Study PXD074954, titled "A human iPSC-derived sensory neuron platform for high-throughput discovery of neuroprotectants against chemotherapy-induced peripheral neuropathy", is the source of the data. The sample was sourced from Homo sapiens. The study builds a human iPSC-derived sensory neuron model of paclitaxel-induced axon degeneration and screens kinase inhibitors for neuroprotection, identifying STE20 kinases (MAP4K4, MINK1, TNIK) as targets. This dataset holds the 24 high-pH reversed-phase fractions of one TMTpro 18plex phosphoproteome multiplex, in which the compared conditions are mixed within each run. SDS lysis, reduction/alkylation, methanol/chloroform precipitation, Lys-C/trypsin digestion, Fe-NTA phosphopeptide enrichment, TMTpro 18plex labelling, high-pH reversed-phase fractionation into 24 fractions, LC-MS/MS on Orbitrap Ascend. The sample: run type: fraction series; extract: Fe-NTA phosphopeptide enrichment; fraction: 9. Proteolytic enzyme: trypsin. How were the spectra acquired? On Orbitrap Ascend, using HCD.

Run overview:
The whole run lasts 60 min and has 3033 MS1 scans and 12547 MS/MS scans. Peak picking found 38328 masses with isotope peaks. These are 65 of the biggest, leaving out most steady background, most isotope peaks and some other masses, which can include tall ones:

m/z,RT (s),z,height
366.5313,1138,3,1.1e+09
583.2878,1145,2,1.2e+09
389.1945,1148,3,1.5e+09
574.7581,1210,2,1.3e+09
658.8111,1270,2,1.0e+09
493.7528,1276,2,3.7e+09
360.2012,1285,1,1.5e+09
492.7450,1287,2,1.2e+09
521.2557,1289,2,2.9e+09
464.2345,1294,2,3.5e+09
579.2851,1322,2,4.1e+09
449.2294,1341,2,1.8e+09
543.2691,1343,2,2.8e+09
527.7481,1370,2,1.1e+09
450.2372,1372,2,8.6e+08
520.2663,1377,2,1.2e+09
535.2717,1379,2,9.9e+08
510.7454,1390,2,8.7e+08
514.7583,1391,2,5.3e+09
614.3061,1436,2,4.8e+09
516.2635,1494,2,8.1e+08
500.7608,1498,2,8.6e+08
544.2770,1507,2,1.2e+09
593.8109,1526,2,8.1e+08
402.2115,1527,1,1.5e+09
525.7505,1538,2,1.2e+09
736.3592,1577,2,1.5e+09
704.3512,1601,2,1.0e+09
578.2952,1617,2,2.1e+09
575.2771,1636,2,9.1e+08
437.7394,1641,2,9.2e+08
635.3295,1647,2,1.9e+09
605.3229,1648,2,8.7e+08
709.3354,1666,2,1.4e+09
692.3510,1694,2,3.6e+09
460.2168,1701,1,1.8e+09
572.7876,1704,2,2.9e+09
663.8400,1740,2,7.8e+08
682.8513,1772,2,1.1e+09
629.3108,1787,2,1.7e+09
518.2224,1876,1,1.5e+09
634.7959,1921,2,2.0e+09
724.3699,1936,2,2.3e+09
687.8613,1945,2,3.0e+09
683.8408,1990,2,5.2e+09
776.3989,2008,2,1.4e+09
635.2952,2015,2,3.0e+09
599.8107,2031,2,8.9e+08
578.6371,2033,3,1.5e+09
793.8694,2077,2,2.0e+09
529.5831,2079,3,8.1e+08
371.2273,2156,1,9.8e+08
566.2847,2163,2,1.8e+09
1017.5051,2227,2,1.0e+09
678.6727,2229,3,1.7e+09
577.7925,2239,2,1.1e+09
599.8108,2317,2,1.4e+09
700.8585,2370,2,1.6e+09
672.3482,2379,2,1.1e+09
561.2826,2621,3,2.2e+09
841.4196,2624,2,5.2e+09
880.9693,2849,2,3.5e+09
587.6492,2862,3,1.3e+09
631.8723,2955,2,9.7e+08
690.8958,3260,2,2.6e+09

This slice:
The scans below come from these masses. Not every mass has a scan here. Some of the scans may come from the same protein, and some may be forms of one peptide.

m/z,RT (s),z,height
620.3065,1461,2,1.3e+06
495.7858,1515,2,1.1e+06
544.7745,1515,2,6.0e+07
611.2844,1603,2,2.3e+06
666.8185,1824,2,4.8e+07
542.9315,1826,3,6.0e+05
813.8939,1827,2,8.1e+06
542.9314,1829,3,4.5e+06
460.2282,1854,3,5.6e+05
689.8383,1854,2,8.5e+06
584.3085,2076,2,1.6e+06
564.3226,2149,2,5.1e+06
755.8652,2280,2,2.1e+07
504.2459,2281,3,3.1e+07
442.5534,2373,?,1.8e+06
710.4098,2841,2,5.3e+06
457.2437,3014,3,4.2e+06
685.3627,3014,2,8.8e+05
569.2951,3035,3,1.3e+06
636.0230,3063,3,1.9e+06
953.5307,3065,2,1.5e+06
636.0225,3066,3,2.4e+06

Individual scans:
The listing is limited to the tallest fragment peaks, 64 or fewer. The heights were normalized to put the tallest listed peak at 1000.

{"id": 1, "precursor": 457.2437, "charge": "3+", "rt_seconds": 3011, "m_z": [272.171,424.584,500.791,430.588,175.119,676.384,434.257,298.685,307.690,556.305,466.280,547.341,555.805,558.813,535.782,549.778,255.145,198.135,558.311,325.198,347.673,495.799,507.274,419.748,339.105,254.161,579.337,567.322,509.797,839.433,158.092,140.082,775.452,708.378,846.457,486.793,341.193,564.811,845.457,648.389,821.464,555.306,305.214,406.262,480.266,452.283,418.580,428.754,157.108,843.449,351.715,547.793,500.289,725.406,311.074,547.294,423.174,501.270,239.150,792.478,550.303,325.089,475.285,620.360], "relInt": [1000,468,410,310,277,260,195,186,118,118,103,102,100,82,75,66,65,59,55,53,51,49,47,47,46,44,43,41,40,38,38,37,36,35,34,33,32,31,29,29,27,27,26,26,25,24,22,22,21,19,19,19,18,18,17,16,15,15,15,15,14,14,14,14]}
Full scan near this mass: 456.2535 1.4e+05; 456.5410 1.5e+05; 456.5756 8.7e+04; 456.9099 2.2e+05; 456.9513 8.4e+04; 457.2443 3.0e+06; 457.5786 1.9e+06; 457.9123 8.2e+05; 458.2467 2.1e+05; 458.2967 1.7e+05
Peak labels:
y2 272.171
prec-H3PO4^3 424.584
b6-H3PO4^2 500.791
y1 175.119
b3 676.384
b1 434.257
y5-H3PO4^2 298.685
b5^2 466.280
b2 547.341
b6^2 549.778
y2-NH3 255.145
y5^2 347.673
y7-H3PO4^2 419.748
y2-H2O 254.161
y1-NH3 158.092
b4 775.452
y3-H3PO4 341.193
a3 648.389
cleaved tag 305.214
a1 406.262
y1-H2O 157.108
y6-H3PO4 725.406
internal-VRS[+79.9663] 423.174
Candidate peptides:
* [+304.2071]-ELEVRS[+79.9663]PR: 0.99
Source protein: Dolichol-phosphate mannosyltransferase subunit 1 (DPM1, O60762)

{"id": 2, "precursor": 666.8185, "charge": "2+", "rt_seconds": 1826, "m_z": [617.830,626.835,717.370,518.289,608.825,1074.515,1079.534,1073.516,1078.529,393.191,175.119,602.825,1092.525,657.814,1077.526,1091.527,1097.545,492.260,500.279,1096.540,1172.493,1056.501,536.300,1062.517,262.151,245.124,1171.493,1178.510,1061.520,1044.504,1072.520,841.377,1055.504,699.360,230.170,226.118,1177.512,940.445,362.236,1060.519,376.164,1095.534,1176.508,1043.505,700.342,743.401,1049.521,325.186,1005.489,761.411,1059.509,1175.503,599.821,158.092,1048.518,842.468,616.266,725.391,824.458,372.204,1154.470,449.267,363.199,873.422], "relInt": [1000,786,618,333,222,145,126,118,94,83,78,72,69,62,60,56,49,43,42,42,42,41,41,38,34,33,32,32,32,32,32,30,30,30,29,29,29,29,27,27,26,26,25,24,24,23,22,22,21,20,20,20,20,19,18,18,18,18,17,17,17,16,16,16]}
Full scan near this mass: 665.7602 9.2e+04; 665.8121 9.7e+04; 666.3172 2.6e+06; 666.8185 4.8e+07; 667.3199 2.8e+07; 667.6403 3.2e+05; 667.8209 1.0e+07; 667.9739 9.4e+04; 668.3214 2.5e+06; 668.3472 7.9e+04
Peak labels:
prec-H3PO4^2 617.830
y6 717.370
b3-H3PO4 518.289
y3 393.191
y1 175.119
prec-H2O^2 657.814
y4 492.260
y2 262.151
y2-NH3 245.124
b5 841.377
y6-H2O 699.360
internal-PQ 226.118
b6 940.445
b1 362.236
y3-NH3 376.164
y6-NH3 700.342
b5-H3PO4 743.401
internal-PQV 325.186
y1-NH3 158.092
b6-H3PO4 842.468
b3 616.266
b2 449.267
y8-H3PO4 873.422
Candidate peptides:
* [+304.2071]-GSS[+79.9663]PQVMSR: 0.99
Source protein: Immunoglobulin superfamily member 11 (IGSF11, Q5DX21)

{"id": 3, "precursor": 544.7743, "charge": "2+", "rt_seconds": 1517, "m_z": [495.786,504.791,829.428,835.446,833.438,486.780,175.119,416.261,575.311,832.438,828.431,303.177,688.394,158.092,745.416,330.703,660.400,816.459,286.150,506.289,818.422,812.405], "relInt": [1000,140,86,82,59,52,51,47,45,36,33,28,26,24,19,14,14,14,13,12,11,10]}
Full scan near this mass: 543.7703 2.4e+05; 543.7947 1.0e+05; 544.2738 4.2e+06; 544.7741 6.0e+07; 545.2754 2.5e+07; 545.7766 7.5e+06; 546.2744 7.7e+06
Peak labels:
prec-H3PO4^2 495.786
y1 175.119
y4 416.261
b3-H3PO4 575.311
y3 303.177
b4-H3PO4 688.394
y1-NH3 158.092
b5-H3PO4 745.416
b6-H3PO4 816.459
y3-NH3 286.150
b2 506.289
Candidate peptides:
* [+304.2071]-SNS[+79.9663]IGAR: 0.95
Source protein: Microtubule-associated serine/threonine-protein kinase 3 (MAST3, O60307)

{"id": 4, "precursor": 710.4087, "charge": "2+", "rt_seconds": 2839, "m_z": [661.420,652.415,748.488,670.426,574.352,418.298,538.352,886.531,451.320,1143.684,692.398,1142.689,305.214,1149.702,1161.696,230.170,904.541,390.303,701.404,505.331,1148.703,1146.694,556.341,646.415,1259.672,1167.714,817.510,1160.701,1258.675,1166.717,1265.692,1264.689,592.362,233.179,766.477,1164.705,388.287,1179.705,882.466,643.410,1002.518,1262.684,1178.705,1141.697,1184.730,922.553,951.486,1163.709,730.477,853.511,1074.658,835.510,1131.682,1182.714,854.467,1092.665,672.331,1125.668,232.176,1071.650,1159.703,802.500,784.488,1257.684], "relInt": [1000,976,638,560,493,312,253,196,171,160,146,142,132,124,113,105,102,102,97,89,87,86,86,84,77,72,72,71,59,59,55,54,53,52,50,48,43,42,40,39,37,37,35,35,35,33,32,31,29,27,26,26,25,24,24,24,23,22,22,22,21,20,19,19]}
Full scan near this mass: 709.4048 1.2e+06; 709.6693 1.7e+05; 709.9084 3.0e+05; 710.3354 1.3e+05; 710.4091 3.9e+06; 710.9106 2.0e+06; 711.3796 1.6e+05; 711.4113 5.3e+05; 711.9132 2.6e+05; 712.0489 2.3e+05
Peak labels:
prec-H3PO4^2 661.420
y4 748.488
b3-H3PO4 574.352
b1 418.298
y2 538.352
y1 451.320
cleaved tag 305.214
y6-H3PO4 904.541
a1 390.303
prec-H2O^2 701.404
b2 505.331
y5-H3PO4 817.510
b5 882.466
y6 1002.518
b6-H2O 951.486
y4-H2O 730.477
a5 854.467
b3 672.331
b5-H3PO4 784.488
Candidate peptides:
* [+304.2071]-LSS[+79.9663]PISK[+304.2071]: 0.50
* [+304.2071]-LSS[+79.9663]PLSK[+304.2071]: 0.50
Leucine and isoleucine cannot be told apart here.
Source protein: Fibronectin type III domain-containing protein 1 (FNDC1, Q4ZHG4) (or a close relative)

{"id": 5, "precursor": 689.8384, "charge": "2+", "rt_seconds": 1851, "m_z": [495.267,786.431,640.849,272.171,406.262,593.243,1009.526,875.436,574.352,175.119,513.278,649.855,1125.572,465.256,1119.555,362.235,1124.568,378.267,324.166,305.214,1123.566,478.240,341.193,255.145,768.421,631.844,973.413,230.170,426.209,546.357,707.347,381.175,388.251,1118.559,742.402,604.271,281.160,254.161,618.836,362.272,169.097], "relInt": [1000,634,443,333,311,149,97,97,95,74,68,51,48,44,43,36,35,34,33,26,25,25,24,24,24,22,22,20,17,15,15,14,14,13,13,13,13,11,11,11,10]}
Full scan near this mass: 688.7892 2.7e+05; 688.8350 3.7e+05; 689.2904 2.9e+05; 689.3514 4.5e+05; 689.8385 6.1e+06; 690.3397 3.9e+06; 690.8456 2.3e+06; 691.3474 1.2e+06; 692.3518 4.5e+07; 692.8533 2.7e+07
Peak labels:
y5-H3PO4 495.267
b5 786.431
prec-H3PO4^2 640.849
y2 272.171
b1 406.262
y5 593.243
b8-H3PO4 1009.526
y9-H3PO4 875.436
b3 574.352
y1 175.119
a1 378.267
cleaved tag 305.214
y3-H3PO4 341.193
y2-NH3 255.145
b5-H2O 768.421
y9 973.413
a3 546.357
y7-H3PO4 707.347
internal-PAPD 381.175
y2-H2O 254.161
internal-PA 169.097
Candidate peptides:
* [+304.2071]-TPAPDPGS[+79.9663]PR: 0.99
Source protein: DnaJ homolog subfamily C member 30, mitochondrial (DNAJC30, Q96LL9)

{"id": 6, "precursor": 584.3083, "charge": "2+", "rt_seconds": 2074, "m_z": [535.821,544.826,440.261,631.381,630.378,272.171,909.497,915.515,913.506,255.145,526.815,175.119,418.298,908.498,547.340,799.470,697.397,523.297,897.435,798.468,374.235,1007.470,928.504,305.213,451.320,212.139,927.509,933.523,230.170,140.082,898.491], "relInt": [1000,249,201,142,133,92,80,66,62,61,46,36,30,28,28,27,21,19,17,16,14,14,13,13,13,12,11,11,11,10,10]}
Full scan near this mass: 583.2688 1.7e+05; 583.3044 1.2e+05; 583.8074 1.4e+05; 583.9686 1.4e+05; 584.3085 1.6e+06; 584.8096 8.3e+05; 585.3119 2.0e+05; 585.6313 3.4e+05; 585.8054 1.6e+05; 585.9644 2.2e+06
Peak labels:
y4 440.261
b3-H3PO4 630.378
y2 272.171
y2-NH3 255.145
y1 175.119
b1 418.298
b2 547.340
y5-H3PO4 523.297
b5-H3PO4 798.468
cleaved tag 305.213
Candidate peptides:
* [+304.2071]-IET[+79.9663]PAPR: 0.80
* [+304.2071]-LET[+79.9663]PAPR: 0.20
Leucine and isoleucine cannot be told apart here.
Source protein: Rhotekin (RTKN, Q9BST9) (or a close relative)

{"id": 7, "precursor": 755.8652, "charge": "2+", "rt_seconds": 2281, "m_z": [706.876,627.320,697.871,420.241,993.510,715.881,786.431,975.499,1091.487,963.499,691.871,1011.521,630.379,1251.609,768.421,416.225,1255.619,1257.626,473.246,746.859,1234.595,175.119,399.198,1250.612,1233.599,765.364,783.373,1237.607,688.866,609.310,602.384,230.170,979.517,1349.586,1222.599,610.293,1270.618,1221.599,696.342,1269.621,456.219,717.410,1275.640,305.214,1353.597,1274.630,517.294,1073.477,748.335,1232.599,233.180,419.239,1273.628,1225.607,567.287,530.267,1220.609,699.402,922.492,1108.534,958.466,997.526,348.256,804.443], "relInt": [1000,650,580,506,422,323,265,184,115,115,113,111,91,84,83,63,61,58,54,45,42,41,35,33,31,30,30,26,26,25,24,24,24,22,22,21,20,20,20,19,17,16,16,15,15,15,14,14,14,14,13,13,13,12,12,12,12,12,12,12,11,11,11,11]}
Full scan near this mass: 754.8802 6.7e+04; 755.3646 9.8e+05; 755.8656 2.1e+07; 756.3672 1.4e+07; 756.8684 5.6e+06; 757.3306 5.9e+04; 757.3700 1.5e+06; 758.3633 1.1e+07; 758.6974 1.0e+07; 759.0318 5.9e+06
Peak labels:
prec-H3PO4^2 706.876
y7 627.320
b1 420.241
y11-H3PO4 993.510
b5-H3PO4 786.431
y11 1091.487
b3 630.379
y4 416.225
y5 473.246
prec-H2O^2 746.859
y1 175.119
y4-NH3 399.198
y9-H3PO4 783.373
y7-H2O 609.310
a3 602.384
y7-NH3 610.293
y8-H3PO4 696.342
y5-NH3 456.219
b4 717.410
cleaved tag 305.214
b2 517.294
y11-H2O 1073.477
y6 530.267
b4-H2O 699.402
b8-H3PO4 997.526
Candidate peptides:
* [+304.2071]-DPLSS[+79.9663]PGGPGSR: 0.99
Source protein: Echinoderm microtubule-associated protein-like 3 (EML3, Q32P44)

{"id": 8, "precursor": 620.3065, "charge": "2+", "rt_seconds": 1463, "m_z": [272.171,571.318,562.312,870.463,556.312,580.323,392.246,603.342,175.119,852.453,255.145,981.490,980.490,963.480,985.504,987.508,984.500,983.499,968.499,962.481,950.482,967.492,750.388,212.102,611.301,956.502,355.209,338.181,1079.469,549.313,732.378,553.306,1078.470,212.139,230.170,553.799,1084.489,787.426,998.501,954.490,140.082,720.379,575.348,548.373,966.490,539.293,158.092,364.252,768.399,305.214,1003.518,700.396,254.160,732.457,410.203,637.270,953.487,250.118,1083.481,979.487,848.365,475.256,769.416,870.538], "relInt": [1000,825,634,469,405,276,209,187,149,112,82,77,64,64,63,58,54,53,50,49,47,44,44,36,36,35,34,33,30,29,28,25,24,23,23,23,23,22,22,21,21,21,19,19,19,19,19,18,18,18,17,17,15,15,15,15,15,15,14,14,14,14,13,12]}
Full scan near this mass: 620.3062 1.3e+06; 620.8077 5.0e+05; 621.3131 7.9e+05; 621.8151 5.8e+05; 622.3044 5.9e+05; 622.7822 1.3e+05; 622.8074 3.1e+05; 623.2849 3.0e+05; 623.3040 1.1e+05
Peak labels:
y2 272.171
prec-H3PO4^2 571.318
b6-H3PO4 870.463
b1 392.246
b3 603.342
y1 175.119
y2-NH3 255.145
y7-H3PO4 750.388
internal-PN 212.102
prec-H2O^2 611.301
y3-H3PO4 355.209
b5 787.426
a3 575.348
y5-H3PO4 539.293
y1-NH3 158.092
a1 364.252
cleaved tag 305.214
b4 700.396
y2-H2O 254.160
y5 637.270
y7 848.365
b5-H2O 769.416
Candidate peptides:
* [+304.2071]-SPNPST[+79.9663]PR: 0.99
Source protein: Ribosomal L1 domain-containing protein 1 (RSL1D1, O76021)

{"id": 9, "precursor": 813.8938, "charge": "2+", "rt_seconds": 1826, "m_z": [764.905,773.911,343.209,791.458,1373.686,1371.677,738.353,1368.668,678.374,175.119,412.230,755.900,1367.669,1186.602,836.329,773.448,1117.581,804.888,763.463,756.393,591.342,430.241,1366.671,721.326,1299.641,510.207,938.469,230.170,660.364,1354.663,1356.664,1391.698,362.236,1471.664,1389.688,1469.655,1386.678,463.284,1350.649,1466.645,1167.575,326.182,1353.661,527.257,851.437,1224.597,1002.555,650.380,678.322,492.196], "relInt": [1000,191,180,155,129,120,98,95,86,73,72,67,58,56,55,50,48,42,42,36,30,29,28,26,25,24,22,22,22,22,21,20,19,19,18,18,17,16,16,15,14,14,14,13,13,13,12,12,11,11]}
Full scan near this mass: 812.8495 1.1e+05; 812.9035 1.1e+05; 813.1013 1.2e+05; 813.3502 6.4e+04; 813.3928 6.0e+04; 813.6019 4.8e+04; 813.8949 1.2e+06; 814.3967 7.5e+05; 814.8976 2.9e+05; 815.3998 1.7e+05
Peak labels:
prec-H3PO4^2 764.905
y3 343.209
b5 791.458
y7-H3PO4 738.353
b4 678.374
y1 175.119
y4-H3PO4 412.230
b9-H3PO4 1186.602
y7 836.329
b5-H2O 773.448
b8 1117.581
prec-H2O^2 804.888
a5 763.463
b3 591.342
y4 510.207
y9-H3PO4 938.469
b4-H2O 660.364
b1 362.236
b2 463.284
y11-H3PO4 1167.575
y3-NH3 326.182
y5-H3PO4 527.257
y8-H3PO4 851.437
b7 1002.555
a4 650.380
y4-H2O 492.196
Candidate peptides:
* [+304.2071]-GTQSIPNDS[+79.9663]PAR: 0.99
Source protein: Coordinator of PRMT5 and differentiation stimulator (COPRS, Q9NQ92)

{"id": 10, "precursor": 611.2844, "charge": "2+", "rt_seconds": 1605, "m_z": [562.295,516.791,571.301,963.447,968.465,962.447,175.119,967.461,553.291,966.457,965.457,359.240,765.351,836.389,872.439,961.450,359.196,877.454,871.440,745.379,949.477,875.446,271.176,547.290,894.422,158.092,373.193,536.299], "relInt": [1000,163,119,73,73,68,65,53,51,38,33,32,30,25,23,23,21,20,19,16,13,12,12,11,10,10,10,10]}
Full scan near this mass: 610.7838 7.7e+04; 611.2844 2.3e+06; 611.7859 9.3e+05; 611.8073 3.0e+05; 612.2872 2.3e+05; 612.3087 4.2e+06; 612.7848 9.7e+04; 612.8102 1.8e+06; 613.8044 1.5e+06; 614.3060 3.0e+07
Peak labels:
prec-H3PO4^2 562.295
y1 175.119
y3 359.240
b5-H3PO4 765.351
b6-H3PO4 836.389
b7-H3PO4 949.477
y2-NH3 271.176
y1-NH3 158.092
b3 536.299
Candidate peptides:
* [+304.2071]-SGSC[+57.0215]S[+79.9663]AIR: 0.95
Source protein: Ribosomal L1 domain-containing protein 1 (RSL1D1, O76021)

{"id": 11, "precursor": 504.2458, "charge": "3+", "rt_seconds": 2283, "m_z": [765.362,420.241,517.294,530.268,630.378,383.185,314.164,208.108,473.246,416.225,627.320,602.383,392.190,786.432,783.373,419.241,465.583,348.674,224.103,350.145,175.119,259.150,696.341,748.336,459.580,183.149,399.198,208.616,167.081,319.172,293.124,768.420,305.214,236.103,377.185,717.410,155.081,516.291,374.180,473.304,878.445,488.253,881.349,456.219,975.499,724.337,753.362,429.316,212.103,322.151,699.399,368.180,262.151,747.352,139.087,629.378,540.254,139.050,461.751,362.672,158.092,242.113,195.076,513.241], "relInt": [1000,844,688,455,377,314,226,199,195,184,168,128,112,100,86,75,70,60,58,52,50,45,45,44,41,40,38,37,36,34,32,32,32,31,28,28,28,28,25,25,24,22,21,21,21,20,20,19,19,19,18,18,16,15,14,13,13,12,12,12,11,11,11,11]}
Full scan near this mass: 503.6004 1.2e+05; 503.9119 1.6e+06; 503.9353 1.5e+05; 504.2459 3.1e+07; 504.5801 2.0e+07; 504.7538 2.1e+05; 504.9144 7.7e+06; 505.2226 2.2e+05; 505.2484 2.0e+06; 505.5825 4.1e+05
The same neutral mass as scan 7, in a different charge state and at about the same time. Shared peaks include scan 7's b2, b3, b4, y1, y4, y5, y6 and y7.
Peak labels:
b1 420.241
b2 517.294
y6 530.268
b3 630.378
y7^2 314.164
y5 473.246
y4 416.225
y7 627.320
a3 602.383
y9-H3PO4^2 392.190
b5-H3PO4 786.432
y9-H3PO4 783.373
y8-H3PO4^2 348.674
internal-PGS-H2O 224.103
y1 175.119
y8-H3PO4 696.341
y4-NH3 399.198
y4^2 208.616
y3 319.172
cleaved tag 305.214
b4 717.410
internal-PG 155.081
y9 881.349
y5-NH3 456.219
internal-PGG 212.103
b4-H2O 699.399
y2 262.151
y1-NH3 158.092
internal-PGS 242.113
y6-NH3 513.241
Candidate peptides:
* [+304.2071]-DPLSS[+79.9663]PGGPGSR: 0.99
Source protein: Echinoderm microtubule-associated protein-like 3 (EML3, Q32P44)

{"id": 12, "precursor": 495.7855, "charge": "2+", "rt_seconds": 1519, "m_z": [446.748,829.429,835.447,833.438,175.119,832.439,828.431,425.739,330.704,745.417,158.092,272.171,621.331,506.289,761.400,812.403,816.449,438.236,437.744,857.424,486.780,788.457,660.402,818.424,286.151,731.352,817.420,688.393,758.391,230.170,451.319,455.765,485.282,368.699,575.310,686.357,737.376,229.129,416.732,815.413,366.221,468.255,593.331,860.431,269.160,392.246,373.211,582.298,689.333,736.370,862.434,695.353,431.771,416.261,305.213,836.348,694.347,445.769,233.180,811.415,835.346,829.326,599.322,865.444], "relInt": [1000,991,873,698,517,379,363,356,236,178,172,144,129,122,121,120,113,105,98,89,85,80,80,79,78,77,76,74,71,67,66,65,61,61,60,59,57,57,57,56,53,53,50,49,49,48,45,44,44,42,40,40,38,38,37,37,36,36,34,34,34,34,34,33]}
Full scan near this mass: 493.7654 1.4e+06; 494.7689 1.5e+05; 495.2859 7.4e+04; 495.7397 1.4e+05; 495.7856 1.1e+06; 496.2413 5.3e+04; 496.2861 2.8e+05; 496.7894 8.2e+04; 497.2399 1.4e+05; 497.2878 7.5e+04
Compared with scan 3, the neutral mass is about 97.98 Da lighter. The peaks in common include that scan's b2, y1 and y4.
Peak labels:
y1 175.119
b5 745.417
y1-NH3 158.092
b2 506.289
b6 816.449
prec-H2O^2 486.780
a6 788.457
a4 660.402
y3-NH3 286.151
b4 688.393
y5 485.282
b3 575.310
y2-NH3 229.129
y5-NH3 468.255
b1 392.246
y6-NH3 582.298
y4 416.261
cleaved tag 305.213
y6 599.322
Candidate peptides:
* [+304.2071]-SNS[-18.0106]IGAR: 0.90
Source protein: Microtubule-associated serine/threonine-protein kinase 3 (MAST3, O60307)

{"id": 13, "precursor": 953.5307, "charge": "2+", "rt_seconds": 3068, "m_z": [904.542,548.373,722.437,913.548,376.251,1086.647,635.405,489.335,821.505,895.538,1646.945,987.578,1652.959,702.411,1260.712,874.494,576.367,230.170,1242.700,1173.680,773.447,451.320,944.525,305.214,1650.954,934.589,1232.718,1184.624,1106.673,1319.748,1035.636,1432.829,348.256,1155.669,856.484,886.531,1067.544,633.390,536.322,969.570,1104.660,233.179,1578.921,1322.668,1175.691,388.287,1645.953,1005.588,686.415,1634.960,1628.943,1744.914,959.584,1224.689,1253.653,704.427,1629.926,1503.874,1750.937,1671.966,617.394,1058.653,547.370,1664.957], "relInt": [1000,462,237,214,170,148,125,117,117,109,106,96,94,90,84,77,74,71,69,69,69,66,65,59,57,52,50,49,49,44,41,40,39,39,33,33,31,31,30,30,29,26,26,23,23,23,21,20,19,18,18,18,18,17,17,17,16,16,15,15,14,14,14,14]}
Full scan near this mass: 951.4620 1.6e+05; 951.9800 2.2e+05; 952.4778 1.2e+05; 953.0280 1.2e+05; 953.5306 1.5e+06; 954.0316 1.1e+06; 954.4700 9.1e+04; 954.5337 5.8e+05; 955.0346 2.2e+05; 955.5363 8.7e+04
Peak labels:
prec-H3PO4^2 904.542
y2 548.373
y4 722.437
b1 376.251
b9-H3PO4 1086.647
y3 635.405
b2 489.335
y5 821.505
b8-H3PO4 987.578
b5-H3PO4 702.411
b11-H3PO4 1260.712
b7-H3PO4 874.494
b3 576.367
b10-H3PO4 1173.680
b6-H3PO4 773.447
y1 451.320
prec-H2O^2 944.525
cleaved tag 305.214
y6 934.589
y10-H3PO4 1232.718
b9 1184.624
y8 1106.673
y11-H3PO4 1319.748
y7 1035.636
y12-H3PO4 1432.829
a1 348.256
b8-H2O 1067.544
b4 633.390
y9-H3PO4 1175.691
b10-H2O 1253.653
y4-H2O 704.427
y3-H2O 617.394
Candidate peptides:
* [+304.2071]-ALSGS[+79.9663]ATLVSSPK[+304.2071]: 0.99
Source protein: Transmembrane and coiled-coil domains protein 2 (TMCC2, O75069)

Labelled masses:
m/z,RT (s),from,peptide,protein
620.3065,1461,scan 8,[+304.2071]-SPNPST[+79.9663]PR,RSL1D1
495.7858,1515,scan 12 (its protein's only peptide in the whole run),[+304.2071]-SNS[-18.0106]IGAR,MAST3 (rests on one peptide)
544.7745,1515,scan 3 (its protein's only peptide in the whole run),[+304.2071]-SNS[+79.9663]IGAR,MAST3 (rests on one peptide)
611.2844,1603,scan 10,[+304.2071]-SGSC[+57.0215]S[+79.9663]AIR,RSL1D1
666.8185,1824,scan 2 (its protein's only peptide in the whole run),[+304.2071]-GSS[+79.9663]PQVMSR,IGSF11 (rests on one peptide)
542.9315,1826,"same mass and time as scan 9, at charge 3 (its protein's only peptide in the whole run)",[+304.2071]-GTQSIPNDS[+79.9663]PAR,COPRS (rests on one peptide)
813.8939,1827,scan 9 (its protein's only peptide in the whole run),[+304.2071]-GTQSIPNDS[+79.9663]PAR,COPRS (rests on one peptide)
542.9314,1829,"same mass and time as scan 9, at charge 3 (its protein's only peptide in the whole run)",[+304.2071]-GTQSIPNDS[+79.9663]PAR,COPRS (rests on one peptide)
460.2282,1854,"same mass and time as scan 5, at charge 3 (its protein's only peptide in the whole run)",[+304.2071]-TPAPDPGS[+79.9663]PR,DNAJC30 (rests on one peptide)
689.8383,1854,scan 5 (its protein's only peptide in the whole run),[+304.2071]-TPAPDPGS[+79.9663]PR,DNAJC30 (rests on one peptide)
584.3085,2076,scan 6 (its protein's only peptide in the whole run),[+304.2071]-IET[+79.9663]PAPR (I or L uncertain),RTKN (or a close relative) (rests on one peptide)
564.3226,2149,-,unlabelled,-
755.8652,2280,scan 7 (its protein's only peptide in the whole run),[+304.2071]-DPLSS[+79.9663]PGGPGSR,EML3 (rests on one peptide)
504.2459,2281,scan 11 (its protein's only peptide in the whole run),[+304.2071]-DPLSS[+79.9663]PGGPGSR,EML3 (rests on one peptide)
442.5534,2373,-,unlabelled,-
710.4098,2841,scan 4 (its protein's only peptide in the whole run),[+304.2071]-LSS[+79.9663]PISK[+304.2071] (I or L uncertain),FNDC1 (or a close relative) (rests on one peptide)
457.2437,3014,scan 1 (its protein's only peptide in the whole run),[+304.2071]-ELEVRS[+79.9663]PR,DPM1 (rests on one peptide)
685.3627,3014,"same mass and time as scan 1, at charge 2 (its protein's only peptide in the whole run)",[+304.2071]-ELEVRS[+79.9663]PR,DPM1 (rests on one peptide)
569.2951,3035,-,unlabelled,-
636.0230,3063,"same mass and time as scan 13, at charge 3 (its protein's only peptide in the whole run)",[+304.2071]-ALSGS[+79.9663]ATLVSSPK[+304.2071],TMCC2 (rests on one peptide)
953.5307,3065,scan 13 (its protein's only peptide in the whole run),[+304.2071]-ALSGS[+79.9663]ATLVSSPK[+304.2071],TMCC2 (rests on one peptide)
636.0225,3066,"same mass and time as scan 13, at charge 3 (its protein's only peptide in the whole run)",[+304.2071]-ALSGS[+79.9663]ATLVSSPK[+304.2071],TMCC2 (rests on one peptide)

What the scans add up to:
- Scans 8 and 10: 2 peptides of Ribosomal L1 domain-containing protein 1 (RSL1D1, O76021). These scans cover residues 208-215 and 396-403 of its 490 residues.